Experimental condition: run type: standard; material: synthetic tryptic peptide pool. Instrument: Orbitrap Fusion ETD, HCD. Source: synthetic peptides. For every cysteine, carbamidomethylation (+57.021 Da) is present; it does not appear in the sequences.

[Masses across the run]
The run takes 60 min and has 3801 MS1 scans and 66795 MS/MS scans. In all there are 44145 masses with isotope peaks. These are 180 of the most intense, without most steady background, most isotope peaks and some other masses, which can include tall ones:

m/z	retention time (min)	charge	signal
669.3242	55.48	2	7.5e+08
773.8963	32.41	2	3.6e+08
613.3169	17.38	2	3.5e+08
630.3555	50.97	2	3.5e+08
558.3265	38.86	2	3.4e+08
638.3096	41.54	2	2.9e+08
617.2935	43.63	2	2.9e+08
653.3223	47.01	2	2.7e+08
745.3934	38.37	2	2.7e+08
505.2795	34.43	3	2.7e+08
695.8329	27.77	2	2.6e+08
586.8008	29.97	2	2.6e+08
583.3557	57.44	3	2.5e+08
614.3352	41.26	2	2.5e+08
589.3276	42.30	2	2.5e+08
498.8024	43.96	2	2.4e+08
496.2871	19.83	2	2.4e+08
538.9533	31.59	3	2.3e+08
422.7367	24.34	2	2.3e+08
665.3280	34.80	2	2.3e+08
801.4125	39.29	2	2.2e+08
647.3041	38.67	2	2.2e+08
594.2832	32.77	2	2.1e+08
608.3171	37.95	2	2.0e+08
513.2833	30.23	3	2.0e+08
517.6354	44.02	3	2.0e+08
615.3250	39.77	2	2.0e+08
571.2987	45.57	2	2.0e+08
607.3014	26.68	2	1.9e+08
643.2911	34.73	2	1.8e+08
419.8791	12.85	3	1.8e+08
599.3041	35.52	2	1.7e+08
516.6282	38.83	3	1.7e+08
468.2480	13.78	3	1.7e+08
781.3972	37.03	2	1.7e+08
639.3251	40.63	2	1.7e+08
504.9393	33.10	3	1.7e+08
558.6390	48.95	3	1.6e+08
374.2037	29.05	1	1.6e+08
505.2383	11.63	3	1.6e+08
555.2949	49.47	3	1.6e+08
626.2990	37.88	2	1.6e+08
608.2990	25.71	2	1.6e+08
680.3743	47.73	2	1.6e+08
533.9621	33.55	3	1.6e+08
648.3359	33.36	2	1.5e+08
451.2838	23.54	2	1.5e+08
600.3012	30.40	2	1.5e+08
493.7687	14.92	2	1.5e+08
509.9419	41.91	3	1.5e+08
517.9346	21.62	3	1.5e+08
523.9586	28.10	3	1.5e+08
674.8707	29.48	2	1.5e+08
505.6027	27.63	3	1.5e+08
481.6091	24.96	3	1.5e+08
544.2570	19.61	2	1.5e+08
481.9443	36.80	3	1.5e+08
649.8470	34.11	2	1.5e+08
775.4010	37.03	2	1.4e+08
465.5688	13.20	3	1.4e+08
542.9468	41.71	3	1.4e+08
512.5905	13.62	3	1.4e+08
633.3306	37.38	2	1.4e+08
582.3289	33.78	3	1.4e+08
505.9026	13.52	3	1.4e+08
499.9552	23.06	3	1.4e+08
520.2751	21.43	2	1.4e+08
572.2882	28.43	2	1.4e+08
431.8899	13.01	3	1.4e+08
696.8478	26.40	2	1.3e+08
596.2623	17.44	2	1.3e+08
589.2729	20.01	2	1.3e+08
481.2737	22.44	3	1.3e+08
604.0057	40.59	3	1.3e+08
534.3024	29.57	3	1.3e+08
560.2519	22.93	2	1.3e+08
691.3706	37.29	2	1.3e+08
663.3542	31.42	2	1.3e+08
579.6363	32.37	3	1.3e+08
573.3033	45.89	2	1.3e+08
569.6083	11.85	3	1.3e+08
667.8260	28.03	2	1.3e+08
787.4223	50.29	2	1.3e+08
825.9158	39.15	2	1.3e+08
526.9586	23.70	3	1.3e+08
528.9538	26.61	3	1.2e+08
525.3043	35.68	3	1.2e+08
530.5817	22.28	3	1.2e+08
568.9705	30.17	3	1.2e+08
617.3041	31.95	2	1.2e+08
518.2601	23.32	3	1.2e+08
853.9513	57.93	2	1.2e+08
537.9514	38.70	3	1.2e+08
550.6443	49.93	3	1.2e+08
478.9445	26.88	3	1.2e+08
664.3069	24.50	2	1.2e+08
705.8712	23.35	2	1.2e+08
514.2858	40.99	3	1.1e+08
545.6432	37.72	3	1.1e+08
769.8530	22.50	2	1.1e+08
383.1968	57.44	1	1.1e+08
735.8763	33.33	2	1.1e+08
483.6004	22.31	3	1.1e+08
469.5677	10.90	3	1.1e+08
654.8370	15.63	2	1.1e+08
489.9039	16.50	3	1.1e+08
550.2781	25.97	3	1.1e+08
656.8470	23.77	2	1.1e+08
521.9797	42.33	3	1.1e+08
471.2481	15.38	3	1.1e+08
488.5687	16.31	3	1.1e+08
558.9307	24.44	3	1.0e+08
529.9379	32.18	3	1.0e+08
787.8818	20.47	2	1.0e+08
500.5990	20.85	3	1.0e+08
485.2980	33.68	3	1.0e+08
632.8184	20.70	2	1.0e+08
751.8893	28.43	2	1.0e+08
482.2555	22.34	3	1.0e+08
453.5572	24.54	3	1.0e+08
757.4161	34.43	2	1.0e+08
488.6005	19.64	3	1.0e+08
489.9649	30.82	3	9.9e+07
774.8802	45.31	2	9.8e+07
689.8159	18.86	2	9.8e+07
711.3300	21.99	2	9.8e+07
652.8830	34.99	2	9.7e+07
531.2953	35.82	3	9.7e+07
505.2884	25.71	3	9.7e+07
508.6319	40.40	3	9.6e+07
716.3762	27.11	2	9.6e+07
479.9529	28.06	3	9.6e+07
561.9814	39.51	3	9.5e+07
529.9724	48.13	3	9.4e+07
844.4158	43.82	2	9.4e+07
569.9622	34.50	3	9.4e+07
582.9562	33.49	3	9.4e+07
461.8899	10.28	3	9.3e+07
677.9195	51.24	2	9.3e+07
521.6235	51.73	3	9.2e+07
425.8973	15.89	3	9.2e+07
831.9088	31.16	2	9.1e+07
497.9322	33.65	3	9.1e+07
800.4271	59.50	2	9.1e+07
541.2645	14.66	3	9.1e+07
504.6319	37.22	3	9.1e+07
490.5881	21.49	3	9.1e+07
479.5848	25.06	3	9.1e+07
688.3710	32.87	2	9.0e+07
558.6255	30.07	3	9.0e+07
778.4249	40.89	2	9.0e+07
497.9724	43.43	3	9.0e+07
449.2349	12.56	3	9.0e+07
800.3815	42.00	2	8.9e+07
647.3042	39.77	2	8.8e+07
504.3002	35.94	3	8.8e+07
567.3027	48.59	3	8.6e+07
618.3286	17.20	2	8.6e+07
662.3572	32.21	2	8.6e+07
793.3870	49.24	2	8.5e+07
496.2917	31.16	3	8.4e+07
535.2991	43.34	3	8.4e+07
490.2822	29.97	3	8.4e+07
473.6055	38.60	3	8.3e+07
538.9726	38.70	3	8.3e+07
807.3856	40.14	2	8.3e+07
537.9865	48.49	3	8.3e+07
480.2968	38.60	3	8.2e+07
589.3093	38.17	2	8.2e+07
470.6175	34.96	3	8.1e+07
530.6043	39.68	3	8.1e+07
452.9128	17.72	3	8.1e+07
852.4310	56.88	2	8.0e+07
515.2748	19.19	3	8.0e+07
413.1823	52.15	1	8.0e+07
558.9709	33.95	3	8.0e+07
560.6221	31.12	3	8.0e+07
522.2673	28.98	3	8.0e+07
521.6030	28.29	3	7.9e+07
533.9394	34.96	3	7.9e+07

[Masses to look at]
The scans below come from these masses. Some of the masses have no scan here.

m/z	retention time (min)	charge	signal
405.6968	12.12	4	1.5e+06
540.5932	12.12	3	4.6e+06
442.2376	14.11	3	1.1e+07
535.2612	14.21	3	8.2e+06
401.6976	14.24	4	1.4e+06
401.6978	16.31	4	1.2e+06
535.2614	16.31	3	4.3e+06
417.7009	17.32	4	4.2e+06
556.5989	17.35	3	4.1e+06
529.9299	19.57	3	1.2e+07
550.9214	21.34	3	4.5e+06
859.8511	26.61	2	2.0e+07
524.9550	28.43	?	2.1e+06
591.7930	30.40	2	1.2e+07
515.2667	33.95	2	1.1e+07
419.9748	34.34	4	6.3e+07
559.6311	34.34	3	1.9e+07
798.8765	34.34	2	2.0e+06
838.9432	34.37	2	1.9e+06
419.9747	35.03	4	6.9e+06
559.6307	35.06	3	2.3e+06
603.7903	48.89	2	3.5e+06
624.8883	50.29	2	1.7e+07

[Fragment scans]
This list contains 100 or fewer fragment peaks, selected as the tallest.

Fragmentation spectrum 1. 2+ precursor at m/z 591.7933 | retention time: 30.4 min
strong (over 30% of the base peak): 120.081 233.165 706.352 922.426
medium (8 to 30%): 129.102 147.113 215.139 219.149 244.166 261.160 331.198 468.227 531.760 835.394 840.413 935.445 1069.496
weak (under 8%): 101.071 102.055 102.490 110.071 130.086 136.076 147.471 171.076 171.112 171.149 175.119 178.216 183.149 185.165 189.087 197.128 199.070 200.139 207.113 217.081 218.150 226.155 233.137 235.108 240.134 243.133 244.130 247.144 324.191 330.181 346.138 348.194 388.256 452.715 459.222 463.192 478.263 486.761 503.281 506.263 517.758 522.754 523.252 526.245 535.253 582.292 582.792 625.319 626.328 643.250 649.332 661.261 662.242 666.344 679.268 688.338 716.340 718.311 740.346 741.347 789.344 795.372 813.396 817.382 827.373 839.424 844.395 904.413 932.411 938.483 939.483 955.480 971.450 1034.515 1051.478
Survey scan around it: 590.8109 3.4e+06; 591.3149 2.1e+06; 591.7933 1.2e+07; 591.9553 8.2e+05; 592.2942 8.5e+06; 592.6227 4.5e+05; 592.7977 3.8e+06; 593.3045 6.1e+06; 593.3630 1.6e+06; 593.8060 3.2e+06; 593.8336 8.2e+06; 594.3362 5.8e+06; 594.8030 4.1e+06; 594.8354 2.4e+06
Peak identities:
| m/z | ion |
|---|---|
| 147.113 | y1 +K |
| 244.166 | y2 +P |
| 331.198 | y3 +S |
| 478.263 | y4 +F |
| 649.332 | y6 +GN |
| 706.352 | y7 +G |
| 835.394 | y8 +E |
| 922.426 | y9 +S |
| 1069.496 | y10 +F |
| 535.253 | y10²⁺ |
| 261.160 | b2 +LF |
| 348.194 | b3 +S |
| 129.102 | y1-H2O |
| 130.086 | y1-NH3 |
| 226.155 | y2-H2O |
| 688.338 | y7-H2O |
| 817.382 | y8-H2O |
| 904.413 | y9-H2O |
| 452.715 | y9-H2O²⁺ |
| 1051.478 | y10-H2O |
| 526.245 | y10-H2O²⁺ |
| 330.181 | b3-H2O |
| 459.222 | b4-H2O |
| 233.165 | a2 |
| 582.792 | parent-H2O²⁺ |
| 189.087 | internal SE-CO |
| 199.070 | internal SE-H2O |
| 207.113 | internal FS-CO |
| 217.081 | internal SE |
| 235.108 | internal FS |
| 102.055 | E immonium |
| 120.081 | F immonium |
Best match: LFSEGGNFSPK (99%)

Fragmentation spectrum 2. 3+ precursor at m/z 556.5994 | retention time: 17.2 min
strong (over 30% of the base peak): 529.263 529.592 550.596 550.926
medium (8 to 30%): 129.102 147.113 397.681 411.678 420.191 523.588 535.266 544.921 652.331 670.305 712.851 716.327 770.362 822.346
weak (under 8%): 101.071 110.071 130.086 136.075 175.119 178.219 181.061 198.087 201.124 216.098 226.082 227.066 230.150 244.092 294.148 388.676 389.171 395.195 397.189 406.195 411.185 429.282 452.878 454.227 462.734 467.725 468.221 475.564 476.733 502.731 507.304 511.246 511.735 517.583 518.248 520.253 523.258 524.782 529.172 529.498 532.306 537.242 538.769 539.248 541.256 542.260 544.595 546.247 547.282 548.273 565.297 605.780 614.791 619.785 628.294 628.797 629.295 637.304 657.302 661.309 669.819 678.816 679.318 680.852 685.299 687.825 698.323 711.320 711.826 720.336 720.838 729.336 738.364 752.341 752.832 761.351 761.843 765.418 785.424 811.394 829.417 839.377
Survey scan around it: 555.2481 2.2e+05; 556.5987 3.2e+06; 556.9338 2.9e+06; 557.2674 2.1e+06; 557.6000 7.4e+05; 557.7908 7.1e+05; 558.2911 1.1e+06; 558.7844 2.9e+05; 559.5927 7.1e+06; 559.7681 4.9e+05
Peak identities:
| m/z | ion |
|---|---|
| 147.113 | y1 +K |
| 294.148 | y2 +M[Oxidation] |
| 395.195 | y3 +T |
| 542.260 | y4 +F |
| 629.295 | y5 +S |
| 716.327 | y6 +S |
| 829.417 | y7 +L |
| 712.851 | y12²⁺ |
| 475.564 | y12³⁺ |
| 770.362 | y13²⁺ +D |
| 244.092 | b2 +QD |
| 839.377 | b7 |
| 420.191 | b7²⁺ |
| 476.733 | b8²⁺ +L |
| 520.253 | b9²⁺ +S |
| 637.304 | b11²⁺ +SF |
| 687.825 | b12²⁺ +T |
| 761.351 | b13²⁺ +M[Oxidation] |
| 129.102 | y1-H2O |
| 130.086 | y1-NH3 |
| 230.150 | y2-CH4SO |
| 565.297 | y5-CH4SO |
| 652.331 | y6-CH4SO |
| 698.323 | y6-H2O |
| 765.418 | y7-CH4SO |
| 811.394 | y7-H2O |
| 518.248 | y9-H2O²⁺ |
| 680.852 | y12-CH4SO²⁺ |
| 738.364 | y13-CH4SO²⁺ |
| 761.843 | y13-NH3²⁺ |
| 226.082 | b2-H2O |
| 227.066 | b2-NH3 |
| 822.346 | b7-NH3 |
| 411.185 | b7-H2O²⁺ |
| 411.678 | b7-NH3²⁺ |
| 467.725 | b8-H2O²⁺ |
| 468.221 | b8-NH3²⁺ |
| 511.246 | b9-H2O²⁺ |
| 511.735 | b9-NH3²⁺ |
| 628.294 | b11-H2O²⁺ |
| 678.816 | b12-H2O²⁺ |
| 679.318 | b12-NH3²⁺ |
| 752.341 | b13-H2O²⁺ |
| 752.832 | b13-NH3²⁺ |
| 101.071 | a1 |
| 216.098 | a2 |
| 535.266 | parent-CH4SO³⁺ |
| 550.596 | parent-H2O³⁺ |
| 550.926 | parent-NH3³⁺ |
| 201.124 | internal LS |
| 110.071 | H immonium |
| 628.797 | b11-H2O²⁺ M+1 |
Best match: QDSQRSHLSSFTM[Oxidation]K (99%)

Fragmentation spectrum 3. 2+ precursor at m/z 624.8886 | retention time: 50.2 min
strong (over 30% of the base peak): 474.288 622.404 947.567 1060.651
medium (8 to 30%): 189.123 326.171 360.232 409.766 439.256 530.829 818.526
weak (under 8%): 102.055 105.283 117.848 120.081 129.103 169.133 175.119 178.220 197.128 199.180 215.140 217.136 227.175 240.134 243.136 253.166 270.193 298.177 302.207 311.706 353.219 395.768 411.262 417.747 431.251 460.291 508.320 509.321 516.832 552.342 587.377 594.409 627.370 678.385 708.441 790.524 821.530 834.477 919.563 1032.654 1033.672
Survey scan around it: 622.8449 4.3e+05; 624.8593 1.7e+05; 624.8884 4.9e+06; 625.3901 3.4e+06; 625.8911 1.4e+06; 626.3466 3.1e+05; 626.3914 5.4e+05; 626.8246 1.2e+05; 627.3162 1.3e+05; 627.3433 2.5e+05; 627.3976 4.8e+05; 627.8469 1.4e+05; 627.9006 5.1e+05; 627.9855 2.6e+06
Peak identities:
| m/z | ion |
|---|---|
| 189.123 | y2 +LG |
| 302.207 | y3 +L |
| 431.251 | y4 +E |
| 627.370 | y6 +PV |
| 270.193 | b2 +LR |
| 509.321 | b5 +PAA |
| 622.404 | b6 +L |
| 311.706 | b6²⁺ |
| 360.232 | b7²⁺ +P |
| 818.526 | b8 +V |
| 409.766 | b8²⁺ |
| 947.567 | b9 +E |
| 474.288 | b9²⁺ |
| 1060.651 | b10 +L |
| 530.829 | b10²⁺ |
| 587.377 | b11²⁺ +L |
| 253.166 | b2-NH3 |
| 594.409 | a6 |
| 790.524 | a8 |
| 919.563 | a9 |
| 1032.654 | a10 |
| 169.133 | internal PV-CO |
| 197.128 | internal PV |
| 199.180 | internal LL-CO |
| 215.140 | internal EL-CO |
| 227.175 | internal LL |
| 240.134 | internal PAA |
| 243.136 | internal EL |
| 326.171 | internal PVE |
| 353.219 | internal PAAL |
| 439.256 | internal LPVE |
| 552.342 | internal PVELL |
| 102.055 | E immonium |
| 1033.672 | a10 M+1 |
Best match: LRPAALPVELLG (99%)

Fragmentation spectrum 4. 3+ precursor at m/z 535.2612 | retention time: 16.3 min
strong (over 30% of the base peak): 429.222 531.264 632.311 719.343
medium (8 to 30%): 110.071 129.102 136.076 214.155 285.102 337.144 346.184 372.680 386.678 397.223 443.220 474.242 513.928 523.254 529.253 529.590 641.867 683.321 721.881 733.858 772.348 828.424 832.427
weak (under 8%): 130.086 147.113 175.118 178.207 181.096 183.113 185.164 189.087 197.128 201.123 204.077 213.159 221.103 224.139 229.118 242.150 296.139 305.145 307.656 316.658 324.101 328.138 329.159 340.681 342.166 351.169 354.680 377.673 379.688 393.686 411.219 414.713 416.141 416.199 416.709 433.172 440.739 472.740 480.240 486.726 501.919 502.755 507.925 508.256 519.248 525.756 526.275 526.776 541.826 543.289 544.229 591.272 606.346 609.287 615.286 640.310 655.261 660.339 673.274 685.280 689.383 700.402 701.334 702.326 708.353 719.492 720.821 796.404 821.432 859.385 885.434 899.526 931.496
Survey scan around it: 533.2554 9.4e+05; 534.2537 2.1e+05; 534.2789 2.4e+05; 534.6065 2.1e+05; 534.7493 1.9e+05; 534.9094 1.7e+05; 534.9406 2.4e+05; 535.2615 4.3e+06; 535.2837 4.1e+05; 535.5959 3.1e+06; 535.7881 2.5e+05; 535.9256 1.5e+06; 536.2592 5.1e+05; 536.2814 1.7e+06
Peak identities:
| m/z | ion |
|---|---|
| 175.118 | y1 +R |
| 346.184 | y3 +GN |
| 474.242 | y4 +Q |
| 531.264 | y5 +G |
| 632.311 | y6 +T |
| 316.658 | y6²⁺ |
| 719.343 | y7 +S |
| 832.427 | y8 +L |
| 931.496 | y9 +V |
| 660.339 | y12²⁺ +MKE |
| 733.858 | y13²⁺ +M[Oxidation] |
| 285.102 | b2 +HM[Oxidation] |
| 416.141 | b3 +M |
| 673.274 | b5 +KE |
| 337.144 | b5²⁺ |
| 772.348 | b6 +V |
| 386.678 | b6²⁺ |
| 885.434 | b7 +L |
| 443.220 | b7²⁺ |
| 329.159 | y3-NH3 |
| 615.286 | y6-NH3 |
| 307.656 | y6-H2O²⁺ |
| 701.334 | y7-H2O |
| 351.169 | y7-H2O²⁺ |
| 221.103 | b2-CH4SO |
| 480.240 | b4-CH4SO |
| 609.287 | b5-CH4SO |
| 655.261 | b5-H2O |
| 328.138 | b5-H2O²⁺ |
| 708.353 | b6-CH4SO |
| 377.673 | b6-H2O²⁺ |
| 821.432 | b7-CH4SO |
| 513.928 | parent-CH4SO³⁺ |
| 529.253 | parent-H2O³⁺ |
| 529.590 | parent-NH3³⁺ |
| 183.113 | internal LS-H2O |
| 185.164 | internal VL-CO |
| 189.087 | internal ST |
| 201.123 | internal LS |
| 213.159 | internal VL |
| 229.118 | internal EV |
| 110.071 | H immonium |
Best match: HM[Oxidation]MKEVLSTGQGNR (98%)

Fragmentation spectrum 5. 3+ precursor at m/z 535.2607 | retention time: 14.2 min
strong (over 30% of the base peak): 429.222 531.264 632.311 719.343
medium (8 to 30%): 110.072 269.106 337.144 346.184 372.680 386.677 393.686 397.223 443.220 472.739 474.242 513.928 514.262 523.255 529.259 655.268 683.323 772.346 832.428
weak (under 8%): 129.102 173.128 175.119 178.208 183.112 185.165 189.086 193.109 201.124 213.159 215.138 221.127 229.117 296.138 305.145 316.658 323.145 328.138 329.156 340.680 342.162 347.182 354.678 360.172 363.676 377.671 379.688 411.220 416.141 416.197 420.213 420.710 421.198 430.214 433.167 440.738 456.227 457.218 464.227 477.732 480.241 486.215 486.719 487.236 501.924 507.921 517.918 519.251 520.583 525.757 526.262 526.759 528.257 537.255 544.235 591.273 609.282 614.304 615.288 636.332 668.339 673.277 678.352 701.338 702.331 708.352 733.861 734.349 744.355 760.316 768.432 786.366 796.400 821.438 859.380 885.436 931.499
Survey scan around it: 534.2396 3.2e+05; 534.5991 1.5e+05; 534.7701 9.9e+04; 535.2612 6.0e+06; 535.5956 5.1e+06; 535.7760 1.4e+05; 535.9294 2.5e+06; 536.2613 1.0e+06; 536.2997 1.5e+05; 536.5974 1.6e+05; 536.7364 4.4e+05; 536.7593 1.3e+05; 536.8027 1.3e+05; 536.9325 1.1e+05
The same precursor as scan 4, but 2 min earlier. A modification may sit on another residue here, which would move the fragments between the two sites. The peaks in common include scan 4's y4, y5, y6, y6²⁺, y7, y8, y9 and y13²⁺.
Peak identities:
| m/z | ion |
|---|---|
| 175.119 | y1 +R |
| 346.184 | y3 +GN |
| 474.242 | y4 +Q |
| 531.264 | y5 +G |
| 632.311 | y6 +T |
| 316.658 | y6²⁺ |
| 719.343 | y7 +S |
| 360.172 | y7²⁺ |
| 832.428 | y8 +L |
| 931.499 | y9 +V |
| 668.339 | y12²⁺ +M[Oxidation]KE |
| 733.861 | y13²⁺ +M |
| 269.106 | b2 +HM |
| 416.141 | b3 +M[Oxidation] |
| 544.235 | b4 +K |
| 673.277 | b5 +E |
| 337.144 | b5²⁺ |
| 772.346 | b6 +V |
| 386.677 | b6²⁺ |
| 885.436 | b7 +L |
| 443.220 | b7²⁺ |
| 537.255 | b9²⁺ +ST |
| 329.156 | y3-NH3 |
| 456.227 | y4-H2O |
| 457.218 | y4-NH3 |
| 614.304 | y6-H2O |
| 615.288 | y6-NH3 |
| 701.338 | y7-H2O |
| 636.332 | y12-CH4SO²⁺ |
| 480.241 | b4-CH4SO |
| 609.282 | b5-CH4SO |
| 655.268 | b5-H2O |
| 328.138 | b5-H2O²⁺ |
| 708.352 | b6-CH4SO |
| 377.671 | b6-H2O²⁺ |
| 821.438 | b7-CH4SO |
| 477.732 | b8-H2O²⁺ |
| 528.257 | b9-H2O²⁺ |
| 744.355 | a6 |
| 513.928 | parent-CH4SO³⁺ |
| 529.259 | parent-H2O³⁺ |
| 173.128 | internal LS-CO |
| 183.112 | internal LS-H2O |
| 185.165 | internal VL-CO |
| 189.086 | internal ST |
| 201.124 | internal LS |
| 213.159 | internal VL |
| 229.117 | internal EV |
| 110.072 | H immonium |
| 347.182 | y3 M+1 |
| 514.262 | parent-CH4SO³⁺ M+1 |
Best match: HMM[Oxidation]KEVLSTGQGNR (98%)

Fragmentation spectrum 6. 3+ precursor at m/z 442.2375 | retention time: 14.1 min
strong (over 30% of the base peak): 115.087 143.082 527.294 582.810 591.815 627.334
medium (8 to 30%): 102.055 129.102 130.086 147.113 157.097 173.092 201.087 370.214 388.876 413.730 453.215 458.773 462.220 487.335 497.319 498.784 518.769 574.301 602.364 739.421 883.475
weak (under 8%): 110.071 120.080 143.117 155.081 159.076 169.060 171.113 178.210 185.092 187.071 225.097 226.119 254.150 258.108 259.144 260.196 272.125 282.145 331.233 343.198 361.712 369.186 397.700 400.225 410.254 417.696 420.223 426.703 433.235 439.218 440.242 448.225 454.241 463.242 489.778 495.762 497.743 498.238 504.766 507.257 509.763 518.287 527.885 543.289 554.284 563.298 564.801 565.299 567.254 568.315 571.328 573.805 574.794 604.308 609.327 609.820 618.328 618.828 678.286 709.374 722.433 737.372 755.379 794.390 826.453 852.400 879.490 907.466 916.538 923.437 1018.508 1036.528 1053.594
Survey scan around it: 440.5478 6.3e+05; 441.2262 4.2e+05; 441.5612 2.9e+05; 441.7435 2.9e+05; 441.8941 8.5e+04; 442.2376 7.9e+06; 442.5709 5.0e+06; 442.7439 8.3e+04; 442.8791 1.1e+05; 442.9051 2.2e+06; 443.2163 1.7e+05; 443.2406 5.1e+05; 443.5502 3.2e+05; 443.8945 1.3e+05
Peak identities:
| m/z | ion |
|---|---|
| 147.113 | y1 +K |
| 260.196 | y2 +I |
| 331.233 | y3 +A |
| 487.335 | y4 +R |
| 602.364 | y5 +D |
| 739.421 | y6 +H |
| 370.214 | y6²⁺ |
| 826.453 | y7 +S |
| 413.730 | y7²⁺ |
| 883.475 | y8 +G |
| 498.784 | y9²⁺ +L |
| 527.294 | y10²⁺ +G |
| 591.815 | y11²⁺ +E |
| 627.334 | y12²⁺ +A |
| 143.082 | b2 +AA |
| 272.125 | b3 +E |
| 497.743 | b10²⁺ |
| 129.102 | y1-H2O |
| 130.086 | y1-NH3 |
| 433.235 | y8-H2O²⁺ |
| 489.778 | y9-H2O²⁺ |
| 518.287 | y10-H2O²⁺ |
| 582.810 | y11-H2O²⁺ |
| 618.328 | y12-H2O²⁺ |
| 115.087 | a2 |
| 143.117 | internal GL-CO |
| 159.076 | internal EG-CO |
| 169.060 | internal EG-H2O |
| 171.113 | internal GL |
| 173.092 | internal AE-CO |
| 187.071 | internal EG |
| 201.087 | internal AE |
| 225.097 | internal SH |
| 258.108 | internal AEG |
| 102.055 | E immonium |
| 110.071 | H immonium |
| 498.238 | b10²⁺ M+1 |
| 618.828 | y12-H2O²⁺ M+1 |
Best match: AAEGLGSHDRAIK (99%)

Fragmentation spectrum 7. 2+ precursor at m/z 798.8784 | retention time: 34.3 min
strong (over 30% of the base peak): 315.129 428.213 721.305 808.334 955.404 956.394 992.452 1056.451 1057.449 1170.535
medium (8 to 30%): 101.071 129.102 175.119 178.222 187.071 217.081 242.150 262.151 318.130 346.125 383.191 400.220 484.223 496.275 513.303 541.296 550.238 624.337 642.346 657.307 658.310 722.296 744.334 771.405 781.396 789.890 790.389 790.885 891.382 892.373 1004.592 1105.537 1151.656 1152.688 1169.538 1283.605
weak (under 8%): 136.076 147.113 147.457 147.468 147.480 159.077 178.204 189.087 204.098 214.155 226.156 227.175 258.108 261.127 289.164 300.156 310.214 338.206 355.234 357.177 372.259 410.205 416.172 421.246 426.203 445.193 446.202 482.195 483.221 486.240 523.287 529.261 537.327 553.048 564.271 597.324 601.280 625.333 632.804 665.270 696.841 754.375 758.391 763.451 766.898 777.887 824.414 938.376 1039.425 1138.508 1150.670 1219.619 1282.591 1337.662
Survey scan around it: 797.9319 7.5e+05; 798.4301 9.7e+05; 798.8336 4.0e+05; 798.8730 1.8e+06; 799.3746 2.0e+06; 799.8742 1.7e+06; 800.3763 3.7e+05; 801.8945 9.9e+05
Peak identities:
| m/z | ion |
|---|---|
| 175.119 | y1 +R |
| 289.164 | y2 +N |
| 550.238 | y4 +NM[Oxidation] |
| 721.305 | y6 +GN |
| 808.334 | y7 +S |
| 955.404 | y8 +F |
| 1056.451 | y9 +T |
| 1169.538 | y10 +L |
| 187.071 | b2 +GE |
| 315.129 | b3 +Q |
| 428.213 | b4 +L |
| 541.296 | b5 +L |
| 642.346 | b6 +T |
| 486.240 | y4-CH4SO |
| 657.307 | y6-CH4SO |
| 744.334 | y7-CH4SO |
| 938.376 | y8-NH3 |
| 992.452 | y9-CH4SO |
| 1039.425 | y9-NH3 |
| 1105.537 | y10-CH4SO |
| 632.804 | y11-H2O²⁺ |
| 696.841 | y12-H2O²⁺ |
| 410.205 | b4-H2O |
| 523.287 | b5-H2O |
| 624.337 | b6-H2O |
| 771.405 | b7-H2O |
| 159.077 | a2 |
| 400.220 | a4 |
| 513.303 | a5 |
| 214.155 | internal QL-CO |
| 227.175 | internal LL |
| 242.150 | internal QL |
| 258.108 | internal EQ |
| 355.234 | internal QLL |
| 101.071 | Q immonium |
| 625.333 | b6-H2O M+1 |
| 722.296 | y6 M+1 |
| 956.394 | y8 M+1 |
| 1057.449 | y9 M+1 |
| 1170.535 | y10 M+1 |
Best match: GEQLLTFSGNNM[Oxidation]NR (99%)

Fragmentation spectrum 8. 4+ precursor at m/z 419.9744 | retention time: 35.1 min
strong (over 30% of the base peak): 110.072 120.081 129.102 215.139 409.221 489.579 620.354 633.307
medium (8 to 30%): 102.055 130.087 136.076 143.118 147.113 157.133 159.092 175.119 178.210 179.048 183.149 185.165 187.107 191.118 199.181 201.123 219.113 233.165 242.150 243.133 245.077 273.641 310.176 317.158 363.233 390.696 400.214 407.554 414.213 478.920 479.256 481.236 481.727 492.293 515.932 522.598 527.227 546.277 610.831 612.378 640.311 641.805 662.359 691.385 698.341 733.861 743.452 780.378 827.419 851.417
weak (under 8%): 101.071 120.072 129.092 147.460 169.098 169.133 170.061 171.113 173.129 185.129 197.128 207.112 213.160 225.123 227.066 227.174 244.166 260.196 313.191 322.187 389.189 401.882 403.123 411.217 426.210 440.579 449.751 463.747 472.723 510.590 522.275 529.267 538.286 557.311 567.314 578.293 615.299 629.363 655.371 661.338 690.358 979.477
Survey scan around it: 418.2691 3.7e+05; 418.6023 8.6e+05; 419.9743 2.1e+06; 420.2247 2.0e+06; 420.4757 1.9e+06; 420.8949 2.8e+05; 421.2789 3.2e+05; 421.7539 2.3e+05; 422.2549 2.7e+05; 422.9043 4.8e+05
Peak identities:
| m/z | ion |
|---|---|
| 175.119 | y1 +R |
| 322.187 | y2 +F |
| 409.221 | y3 +S |
| 546.277 | y4 +H |
| 273.641 | y4²⁺ |
| 633.307 | y5 +S |
| 317.158 | y5²⁺ |
| 780.378 | y6 +F |
| 390.696 | y6²⁺ |
| 851.417 | y7 +A |
| 426.210 | y7²⁺ |
| 979.477 | y8 +Q |
| 610.831 | y10²⁺ +KL |
| 407.554 | y10³⁺ |
| 440.579 | y11³⁺ +V |
| 478.920 | y12³⁺ +D |
| 243.133 | b2 +LE |
| 615.299 | y5-H2O |
| 481.236 | y8-H2O²⁺ |
| 481.727 | y8-NH3²⁺ |
| 225.123 | b2-H2O |
| 567.314 | b5-H2O |
| 215.139 | a2 |
| 313.191 | internal LQA |
| 101.071 | Q immonium |
| 102.055 | E immonium |
| 110.072 | H immonium |
| 120.081 | F immonium |
| 479.256 | y12³⁺ M+1 |
Best match: LEDVKLQAFSHSFR (99%)

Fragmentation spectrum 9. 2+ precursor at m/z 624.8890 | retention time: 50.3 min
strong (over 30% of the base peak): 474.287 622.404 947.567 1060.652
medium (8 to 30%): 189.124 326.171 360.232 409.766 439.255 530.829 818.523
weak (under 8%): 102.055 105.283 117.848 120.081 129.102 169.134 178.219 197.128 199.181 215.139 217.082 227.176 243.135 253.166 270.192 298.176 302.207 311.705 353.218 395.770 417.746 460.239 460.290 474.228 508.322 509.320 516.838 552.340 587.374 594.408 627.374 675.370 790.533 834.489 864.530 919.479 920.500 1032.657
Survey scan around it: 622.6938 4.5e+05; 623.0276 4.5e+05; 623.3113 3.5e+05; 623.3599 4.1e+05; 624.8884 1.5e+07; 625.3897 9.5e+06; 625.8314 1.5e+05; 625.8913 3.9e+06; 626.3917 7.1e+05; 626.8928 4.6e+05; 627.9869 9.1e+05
Same precursor as scan 3 and at about the same time. The peaks in common include scan 3's b9, b9²⁺, b10, b10²⁺, b11²⁺, y2, y3 and y6.
Peak identities:
| m/z | ion |
|---|---|
| 189.124 | y2 +LG |
| 302.207 | y3 +L |
| 627.374 | y6 +PVE |
| 270.192 | b2 +LR |
| 509.320 | b5 +PAA |
| 622.404 | b6 +L |
| 311.705 | b6²⁺ |
| 360.232 | b7²⁺ +P |
| 818.523 | b8 +V |
| 409.766 | b8²⁺ |
| 947.567 | b9 +E |
| 474.287 | b9²⁺ |
| 1060.652 | b10 +L |
| 530.829 | b10²⁺ |
| 587.374 | b11²⁺ +L |
| 253.166 | b2-NH3 |
| 594.408 | a6 |
| 790.533 | a8 |
| 1032.657 | a10 |
| 169.134 | internal PV-CO |
| 197.128 | internal PV |
| 199.181 | internal LL-CO |
| 215.139 | internal EL-CO |
| 227.176 | internal LL |
| 243.135 | internal EL |
| 326.171 | internal PVE |
| 353.218 | internal PAAL |
| 439.255 | internal LPVE |
| 552.340 | internal PVELL |
| 102.055 | E immonium |
Best match: LRPAALPVELLG (99%)

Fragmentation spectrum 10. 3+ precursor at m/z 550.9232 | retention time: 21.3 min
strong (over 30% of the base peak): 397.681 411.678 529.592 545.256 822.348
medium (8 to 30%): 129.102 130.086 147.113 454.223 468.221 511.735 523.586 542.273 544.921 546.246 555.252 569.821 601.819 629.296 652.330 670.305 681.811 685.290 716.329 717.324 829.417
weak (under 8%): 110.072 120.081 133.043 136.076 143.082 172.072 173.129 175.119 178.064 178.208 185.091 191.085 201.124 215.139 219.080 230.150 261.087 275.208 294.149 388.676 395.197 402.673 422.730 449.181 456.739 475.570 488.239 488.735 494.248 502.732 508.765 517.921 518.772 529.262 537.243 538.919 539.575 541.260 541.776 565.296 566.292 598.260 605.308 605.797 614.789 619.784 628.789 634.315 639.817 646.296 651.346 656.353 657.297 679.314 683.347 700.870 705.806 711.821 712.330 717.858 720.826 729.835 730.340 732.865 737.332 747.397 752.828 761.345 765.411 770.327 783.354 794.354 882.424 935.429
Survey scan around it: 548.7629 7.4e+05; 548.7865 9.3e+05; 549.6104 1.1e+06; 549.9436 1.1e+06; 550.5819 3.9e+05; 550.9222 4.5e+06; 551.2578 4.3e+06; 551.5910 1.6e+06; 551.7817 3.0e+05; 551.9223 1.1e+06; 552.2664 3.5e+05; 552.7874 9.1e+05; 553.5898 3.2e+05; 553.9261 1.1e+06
Compared with scan 2, the neutral mass is about 17.03 Da lighter. Shared peaks include that scan's y1, y2, y3, y4, y5, y6, y7 and y12³⁺. Shifted by that mass, divided by the ion's charge: scan 2's b7 to 822.348, b7²⁺ to 411.678, b8²⁺ to 468.221, b9²⁺ to 511.735, b11²⁺ to 628.789.
Peak identities:
| m/z | ion |
|---|---|
| 147.113 | y1 +K |
| 294.149 | y2 +M[Oxidation] |
| 395.197 | y3 +T |
| 542.273 | y4 +F |
| 629.296 | y5 +S |
| 716.329 | y6 +S |
| 829.417 | y7 +L |
| 605.308 | y10²⁺ +RSH |
| 475.570 | y12³⁺ +SQ |
| 598.260 | b5 |
| 685.290 | b6 +S |
| 822.348 | b7 +H |
| 411.678 | b7²⁺ |
| 935.429 | b8 +L |
| 468.221 | b8²⁺ |
| 511.735 | b9²⁺ +S |
| 555.252 | b10²⁺ +S |
| 628.789 | b11²⁺ +F |
| 679.314 | b12²⁺ +T |
| 752.828 | b13²⁺ +M[Oxidation] |
| 129.102 | y1-H2O |
| 130.086 | y1-NH3 |
| 230.150 | y2-CH4SO |
| 565.296 | y5-CH4SO |
| 652.330 | y6-CH4SO |
| 765.411 | y7-CH4SO |
| 402.673 | b7-H2O²⁺ |
| 502.732 | b9-H2O²⁺ |
| 546.246 | b10-H2O²⁺ |
| 619.784 | b11-H2O²⁺ |
| 670.305 | b12-H2O²⁺ |
| 657.297 | a6 |
| 794.354 | a7 |
| 529.592 | parent-CH4SO³⁺ |
| 544.921 | parent-H2O³⁺ |
| 545.256 | parent-NH3³⁺ |
| 173.129 | internal LS-CO |
| 201.124 | internal LS |
| 110.072 | H immonium |
| 120.081 | F immonium |
| 566.292 | y5-CH4SO M+1 |
| 717.324 | y6 M+1 |
Best match: [Gln->pyro-Glu]-QDSQRSHLSSFTM[Oxidation]K (99%)

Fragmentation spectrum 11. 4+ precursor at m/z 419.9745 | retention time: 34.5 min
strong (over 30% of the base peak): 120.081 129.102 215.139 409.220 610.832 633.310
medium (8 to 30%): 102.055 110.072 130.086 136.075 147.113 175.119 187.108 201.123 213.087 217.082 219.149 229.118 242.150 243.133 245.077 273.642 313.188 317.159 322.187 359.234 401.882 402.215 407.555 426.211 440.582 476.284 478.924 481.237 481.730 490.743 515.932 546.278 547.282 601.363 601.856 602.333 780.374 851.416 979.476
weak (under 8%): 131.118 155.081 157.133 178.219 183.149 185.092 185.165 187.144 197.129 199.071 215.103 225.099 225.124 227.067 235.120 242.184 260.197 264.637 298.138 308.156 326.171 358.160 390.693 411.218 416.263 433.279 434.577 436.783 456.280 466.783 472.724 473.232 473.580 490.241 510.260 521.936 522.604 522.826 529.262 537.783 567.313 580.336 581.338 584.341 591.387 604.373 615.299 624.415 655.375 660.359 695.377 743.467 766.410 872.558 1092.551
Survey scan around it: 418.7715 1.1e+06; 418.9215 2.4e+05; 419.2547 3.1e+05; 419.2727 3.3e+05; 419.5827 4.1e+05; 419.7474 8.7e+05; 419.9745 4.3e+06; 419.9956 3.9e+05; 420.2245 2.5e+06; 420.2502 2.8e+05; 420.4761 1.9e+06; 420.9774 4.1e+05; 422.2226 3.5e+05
The same precursor as scan 8. The peaks in common include that scan's y6²⁺, y7, y7²⁺, y8, y10²⁺, y10³⁺, y11³⁺ and y12³⁺.
Peak identities:
| m/z | ion |
|---|---|
| 175.119 | y1 +R |
| 322.187 | y2 +F |
| 409.220 | y3 +S |
| 546.278 | y4 +H |
| 273.642 | y4²⁺ |
| 633.310 | y5 +S |
| 317.159 | y5²⁺ |
| 780.374 | y6 +F |
| 390.693 | y6²⁺ |
| 851.416 | y7 +A |
| 426.211 | y7²⁺ |
| 979.476 | y8 +Q |
| 490.241 | y8²⁺ |
| 1092.551 | y9 +L |
| 610.832 | y10²⁺ +K |
| 407.555 | y10³⁺ |
| 660.359 | y11²⁺ +V |
| 440.582 | y11³⁺ |
| 478.924 | y12³⁺ +D |
| 521.936 | y13³⁺ +E |
| 243.133 | b2 +LE |
| 358.160 | b3 +D |
| 264.637 | y4-H2O²⁺ |
| 615.299 | y5-H2O |
| 308.156 | y5-H2O²⁺ |
| 481.237 | y8-H2O²⁺ |
| 481.730 | y8-NH3²⁺ |
| 537.783 | y9-H2O²⁺ |
| 225.124 | b2-H2O |
| 567.313 | b5-H2O |
| 215.139 | a2 |
| 187.108 | internal DV-CO |
| 215.103 | internal DV |
| 217.082 | internal ED-CO |
| 225.099 | internal SH |
| 227.067 | internal ED-H2O |
| 242.150 | internal LQ |
| 242.184 | internal KL |
| 245.077 | internal ED |
| 313.188 | internal LQA |
| 456.280 | internal DVKL |
| 102.055 | E immonium |
| 110.072 | H immonium |
| 120.081 | F immonium |
| 490.743 | y8²⁺ M+1 |
Best match: LEDVKLQAFSHSFR (99%)

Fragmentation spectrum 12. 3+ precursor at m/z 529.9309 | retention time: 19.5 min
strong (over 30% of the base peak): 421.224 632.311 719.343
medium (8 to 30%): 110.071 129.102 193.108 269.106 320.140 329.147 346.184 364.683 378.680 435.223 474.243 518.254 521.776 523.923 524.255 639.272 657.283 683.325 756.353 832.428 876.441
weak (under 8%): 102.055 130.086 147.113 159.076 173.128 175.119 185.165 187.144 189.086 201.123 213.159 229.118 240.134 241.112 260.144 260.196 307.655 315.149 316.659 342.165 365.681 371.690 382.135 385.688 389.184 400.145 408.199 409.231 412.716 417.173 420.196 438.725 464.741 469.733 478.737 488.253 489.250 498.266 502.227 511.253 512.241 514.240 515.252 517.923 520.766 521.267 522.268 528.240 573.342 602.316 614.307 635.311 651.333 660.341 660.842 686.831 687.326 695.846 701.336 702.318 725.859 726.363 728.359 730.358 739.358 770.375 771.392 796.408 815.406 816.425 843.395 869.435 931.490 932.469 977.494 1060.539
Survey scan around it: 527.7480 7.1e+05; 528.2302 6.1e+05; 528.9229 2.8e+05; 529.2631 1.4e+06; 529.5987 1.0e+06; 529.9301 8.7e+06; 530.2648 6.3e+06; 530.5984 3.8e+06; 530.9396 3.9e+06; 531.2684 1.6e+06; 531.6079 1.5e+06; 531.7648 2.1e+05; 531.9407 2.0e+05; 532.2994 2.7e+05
Relative to scan 5, this peptide measures about 15.99 Da lighter. Shared peaks include scan 5's y1, y3, y4, y6, y6²⁺, y7, y8 and y9. Shifted by that mass, divided by the ion's charge: scan 5's b3 to 400.145, b4 to 528.240, b5 to 657.283, b5²⁺ to 329.147, b6 to 756.353.
Peak identities:
| m/z | ion |
|---|---|
| 175.119 | y1 +R |
| 346.184 | y3 +GN |
| 474.243 | y4 +Q |
| 632.311 | y6 +TG |
| 316.659 | y6²⁺ |
| 719.343 | y7 +S |
| 832.428 | y8 +L |
| 931.490 | y9 +V |
| 1060.539 | y10 +E |
| 660.341 | y12²⁺ +MK |
| 725.859 | y13²⁺ +M |
| 269.106 | b2 +HM |
| 400.145 | b3 +M |
| 528.240 | b4 +K |
| 657.283 | b5 +E |
| 329.147 | b5²⁺ |
| 756.353 | b6 +V |
| 378.680 | b6²⁺ |
| 869.435 | b7 +L |
| 435.223 | b7²⁺ |
| 478.737 | b8²⁺ +S |
| 514.240 | y5-NH3 |
| 307.655 | y6-H2O²⁺ |
| 701.336 | y7-H2O |
| 702.318 | y7-NH3 |
| 815.406 | y8-NH3 |
| 651.333 | y12-H2O²⁺ |
| 382.135 | b3-H2O |
| 639.272 | b5-H2O |
| 320.140 | b5-H2O²⁺ |
| 469.733 | b8-H2O²⁺ |
| 241.112 | a2 |
| 728.359 | a6 |
| 523.923 | parent-H2O³⁺ |
| 524.255 | parent-NH3³⁺ |
| 159.076 | internal TG |
| 173.128 | internal LS-CO |
| 185.165 | internal VL-CO |
| 189.086 | internal ST |
| 201.123 | internal LS |
| 213.159 | internal VL |
| 229.118 | internal EV |
| 260.144 | internal MK |
| 389.184 | internal MKE |
| 488.253 | internal MKEV |
| 102.055 | E immonium |
| 110.071 | H immonium |
| 515.252 | y5-NH3 M+1 |
| 660.842 | y12²⁺ M+1 |
| 726.363 | y13²⁺ M+1 |
Best match: HMMKEVLSTGQGNR (99%)

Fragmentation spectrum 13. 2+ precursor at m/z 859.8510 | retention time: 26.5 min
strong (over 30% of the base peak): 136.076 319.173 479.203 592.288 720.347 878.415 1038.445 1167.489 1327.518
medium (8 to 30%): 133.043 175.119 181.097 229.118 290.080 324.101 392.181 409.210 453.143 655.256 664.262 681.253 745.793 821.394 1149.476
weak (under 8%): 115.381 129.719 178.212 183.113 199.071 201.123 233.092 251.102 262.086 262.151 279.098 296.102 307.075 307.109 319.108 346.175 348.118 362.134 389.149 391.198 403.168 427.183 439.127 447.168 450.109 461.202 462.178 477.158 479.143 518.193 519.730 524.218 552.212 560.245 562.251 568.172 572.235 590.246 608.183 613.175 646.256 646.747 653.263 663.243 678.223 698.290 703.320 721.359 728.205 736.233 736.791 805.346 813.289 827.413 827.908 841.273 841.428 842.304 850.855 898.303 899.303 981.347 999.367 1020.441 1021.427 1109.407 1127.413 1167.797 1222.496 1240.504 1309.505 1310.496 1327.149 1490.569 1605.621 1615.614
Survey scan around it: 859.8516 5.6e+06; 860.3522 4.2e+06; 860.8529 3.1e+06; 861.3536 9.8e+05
Peak identities:
| m/z | ion |
|---|---|
| 175.119 | y1 +R |
| 262.151 | y2 +S |
| 319.173 | y3 +G |
| 479.203 | y4 +C |
| 592.288 | y5 +L |
| 720.347 | y6 +Q |
| 821.394 | y7 +T |
| 878.415 | y8 +G |
| 1038.445 | y9 +C |
| 519.730 | y9²⁺ |
| 1167.489 | y10 +E |
| 1327.518 | y11 +C |
| 664.262 | y11²⁺ |
| 1490.569 | y12 +Y |
| 745.793 | y12²⁺ |
| 1605.621 | y13 +D |
| 229.118 | b2 +LD |
| 392.181 | b3 +Y |
| 552.212 | b4 +C |
| 681.253 | b5 +E |
| 898.303 | b7 +CG |
| 1127.413 | b9 +TQ |
| 1240.504 | b10 +L |
| 462.178 | y4-NH3 |
| 703.320 | y6-NH3 |
| 1020.441 | y9-H2O |
| 1021.427 | y9-NH3 |
| 1149.476 | y10-H2O |
| 1309.505 | y11-H2O |
| 1310.496 | y11-NH3 |
| 655.256 | y11-H2O²⁺ |
| 736.791 | y12-H2O²⁺ |
| 663.243 | b5-H2O |
| 981.347 | b8-H2O |
| 1109.407 | b9-H2O |
| 1222.496 | b10-H2O |
| 201.123 | a2 |
| 524.218 | a4 |
| 653.263 | a5 |
| 251.102 | internal DY-CO |
| 262.086 | internal CE-CO |
| 279.098 | internal DY |
| 290.080 | internal CE |
| 296.102 | internal YC-CO |
| 319.108 | internal CGT |
| 324.101 | internal YC |
| 439.127 | internal DYC |
| 447.168 | internal CGTQ |
| 450.109 | internal CEC |
| 453.143 | internal YCE |
| 568.172 | internal DYCE |
| 613.175 | internal YCEC |
| 133.043 | C(cam) immonium |
| 136.076 | Y immonium |
| 721.359 | y6 M+1 |
Best match: LDYCECGTQLCGSR (99%)

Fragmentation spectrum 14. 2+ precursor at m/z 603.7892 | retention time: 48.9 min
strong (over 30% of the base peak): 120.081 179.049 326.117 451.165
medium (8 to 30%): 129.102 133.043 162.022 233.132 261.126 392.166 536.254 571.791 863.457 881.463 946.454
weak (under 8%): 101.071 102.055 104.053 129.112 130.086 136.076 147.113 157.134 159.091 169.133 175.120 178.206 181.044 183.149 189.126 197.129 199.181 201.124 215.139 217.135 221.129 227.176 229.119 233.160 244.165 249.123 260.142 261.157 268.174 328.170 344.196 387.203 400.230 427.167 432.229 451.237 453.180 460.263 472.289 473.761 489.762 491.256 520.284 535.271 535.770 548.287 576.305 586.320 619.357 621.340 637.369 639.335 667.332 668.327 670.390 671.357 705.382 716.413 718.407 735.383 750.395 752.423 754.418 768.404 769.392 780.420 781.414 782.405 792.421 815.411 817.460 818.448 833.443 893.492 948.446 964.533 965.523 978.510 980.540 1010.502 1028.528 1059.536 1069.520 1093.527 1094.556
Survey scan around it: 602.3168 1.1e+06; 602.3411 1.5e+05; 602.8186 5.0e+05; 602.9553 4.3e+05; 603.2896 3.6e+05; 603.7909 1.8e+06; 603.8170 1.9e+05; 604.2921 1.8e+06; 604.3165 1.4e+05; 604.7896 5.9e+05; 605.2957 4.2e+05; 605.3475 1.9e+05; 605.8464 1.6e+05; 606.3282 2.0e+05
Peak identities:
| m/z | ion |
|---|---|
| 179.049 | y1 +C |
| 326.117 | y2 +F |
| 427.167 | y3 +T |
| 815.411 | y6 +KFL |
| 946.454 | y7 +M |
| 1059.536 | y8 +L |
| 261.126 | b2 +M[Oxidation]L |
| 392.166 | b3 +M |
| 667.332 | b5 +KF |
| 780.420 | b6 +L |
| 881.463 | b7 +T |
| 1028.528 | b8 +F |
| 197.129 | b2-CH4SO |
| 328.170 | b3-CH4SO |
| 716.413 | b6-CH4SO |
| 817.460 | b7-CH4SO |
| 863.457 | b7-H2O |
| 432.229 | b7-H2O²⁺ |
| 964.533 | b8-CH4SO |
| 233.132 | a2 |
| 639.335 | a5 |
| 752.423 | a6 |
| 571.791 | parent-CH4SO²⁺ |
| 215.139 | internal LT |
| 221.129 | internal TF-CO |
| 249.123 | internal TF |
| 260.142 | internal MK |
| 261.157 | internal FL |
| 104.053 | M immonium |
| 120.081 | F immonium |
| 133.043 | C(cam) immonium |
| 668.327 | b5 M+1 |
| 781.414 | b6 M+1 |
| 782.405 | b6 M+2 |
| 965.523 | b8-CH4SO M+1 |
Best match: M[Oxidation]LMKFLTFC (99%)

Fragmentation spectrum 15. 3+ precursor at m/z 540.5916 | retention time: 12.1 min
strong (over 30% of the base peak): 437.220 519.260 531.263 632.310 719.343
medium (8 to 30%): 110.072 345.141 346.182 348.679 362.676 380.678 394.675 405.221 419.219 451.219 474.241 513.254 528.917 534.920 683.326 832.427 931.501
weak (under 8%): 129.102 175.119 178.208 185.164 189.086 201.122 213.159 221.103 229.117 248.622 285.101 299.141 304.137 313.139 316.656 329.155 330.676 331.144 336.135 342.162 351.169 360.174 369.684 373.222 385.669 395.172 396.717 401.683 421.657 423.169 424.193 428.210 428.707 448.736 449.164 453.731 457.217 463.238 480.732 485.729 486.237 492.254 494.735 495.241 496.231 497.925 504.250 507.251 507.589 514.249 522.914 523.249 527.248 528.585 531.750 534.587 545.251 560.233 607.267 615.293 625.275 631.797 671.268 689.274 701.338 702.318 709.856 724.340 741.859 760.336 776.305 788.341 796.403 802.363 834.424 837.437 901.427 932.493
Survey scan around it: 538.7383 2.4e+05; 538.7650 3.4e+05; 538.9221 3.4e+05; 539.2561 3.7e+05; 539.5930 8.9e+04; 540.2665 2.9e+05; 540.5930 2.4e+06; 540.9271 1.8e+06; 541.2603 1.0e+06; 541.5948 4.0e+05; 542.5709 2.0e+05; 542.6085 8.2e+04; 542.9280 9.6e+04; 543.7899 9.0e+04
Relative to scan 4, the neutral mass is about 15.99 Da heavier. Shared peaks include that scan's y3, y4, y5, y6, y6²⁺, y7, y8 and y9. Moved by the same mass, divided by the ion's charge: that scan's b5 to 689.274, b5²⁺ to 345.141, b6 to 788.341, b6²⁺ to 394.675, b7 to 901.427.
Peak identities:
| m/z | ion |
|---|---|
| 175.119 | y1 +R |
| 346.182 | y3 +GN |
| 474.241 | y4 +Q |
| 531.263 | y5 +G |
| 632.310 | y6 +T |
| 316.656 | y6²⁺ |
| 719.343 | y7 +S |
| 360.174 | y7²⁺ |
| 832.427 | y8 +L |
| 931.501 | y9 +V |
| 741.859 | y13²⁺ |
| 285.101 | b2 +HM[Oxidation] |
| 560.233 | b4 +M[Oxidation]K |
| 689.274 | b5 +E |
| 345.141 | b5²⁺ |
| 788.341 | b6 +V |
| 394.675 | b6²⁺ |
| 901.427 | b7 +L |
| 451.219 | b7²⁺ |
| 494.735 | b8²⁺ +S |
| 545.251 | b9²⁺ +T |
| 329.155 | y3-NH3 |
| 457.217 | y4-NH3 |
| 701.338 | y7-H2O |
| 702.318 | y7-NH3 |
| 351.169 | y7-H2O²⁺ |
| 709.856 | y13-CH4SO²⁺ |
| 221.103 | b2-CH4SO |
| 496.231 | b4-CH4SO |
| 625.275 | b5-CH4SO |
| 671.268 | b5-H2O |
| 336.135 | b5-H2O²⁺ |
| 724.340 | b6-CH4SO |
| 385.669 | b6-H2O²⁺ |
| 837.437 | b7-CH4SO |
| 485.729 | b8-H2O²⁺ |
| 519.260 | parent-CH4SO³⁺ |
| 534.587 | parent-H2O³⁺ |
| 534.920 | parent-NH3³⁺ |
| 185.164 | internal VL-CO |
| 189.086 | internal ST |
| 201.122 | internal LS |
| 213.159 | internal VL |
| 229.117 | internal EV |
| 423.169 | internal M[Oxidation]M[Oxidation]K |
| 504.250 | internal M[Oxidation]KEV |
| 110.072 | H immonium |
| 395.172 | b6²⁺ M+1 |
| 486.237 | b8-H2O²⁺ M+1 |
| 932.493 | y9 M+1 |
Best match: HM[Oxidation]M[Oxidation]KEVLSTGQGNR (99%)

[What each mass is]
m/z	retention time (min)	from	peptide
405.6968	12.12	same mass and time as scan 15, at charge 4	HM[Oxidation]M[Oxidation]KEVLSTGQGNR
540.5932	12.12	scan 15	HM[Oxidation]M[Oxidation]KEVLSTGQGNR
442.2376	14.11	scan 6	AAEGLGSHDRAIK
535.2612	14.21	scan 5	HMM[Oxidation]KEVLSTGQGNR
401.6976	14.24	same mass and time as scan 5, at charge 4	HMM[Oxidation]KEVLSTGQGNR
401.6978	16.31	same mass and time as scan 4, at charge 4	HM[Oxidation]MKEVLSTGQGNR
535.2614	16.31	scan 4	HM[Oxidation]MKEVLSTGQGNR
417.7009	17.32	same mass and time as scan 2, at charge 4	QDSQRSHLSSFTM[Oxidation]K
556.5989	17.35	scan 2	QDSQRSHLSSFTM[Oxidation]K
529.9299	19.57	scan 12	HMMKEVLSTGQGNR
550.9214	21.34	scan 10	[Gln->pyro-Glu]-QDSQRSHLSSFTM[Oxidation]K
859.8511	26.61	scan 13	LDYCECGTQLCGSR
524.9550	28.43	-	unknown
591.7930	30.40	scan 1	LFSEGGNFSPK
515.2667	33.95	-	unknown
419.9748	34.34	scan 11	LEDVKLQAFSHSFR
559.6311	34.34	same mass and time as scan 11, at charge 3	LEDVKLQAFSHSFR
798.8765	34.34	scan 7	GEQLLTFSGNNM[Oxidation]NR
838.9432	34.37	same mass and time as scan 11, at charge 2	LEDVKLQAFSHSFR
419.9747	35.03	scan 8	LEDVKLQAFSHSFR
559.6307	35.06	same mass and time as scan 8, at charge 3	LEDVKLQAFSHSFR
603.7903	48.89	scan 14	M[Oxidation]LMKFLTFC
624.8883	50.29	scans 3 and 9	LRPAALPVELLG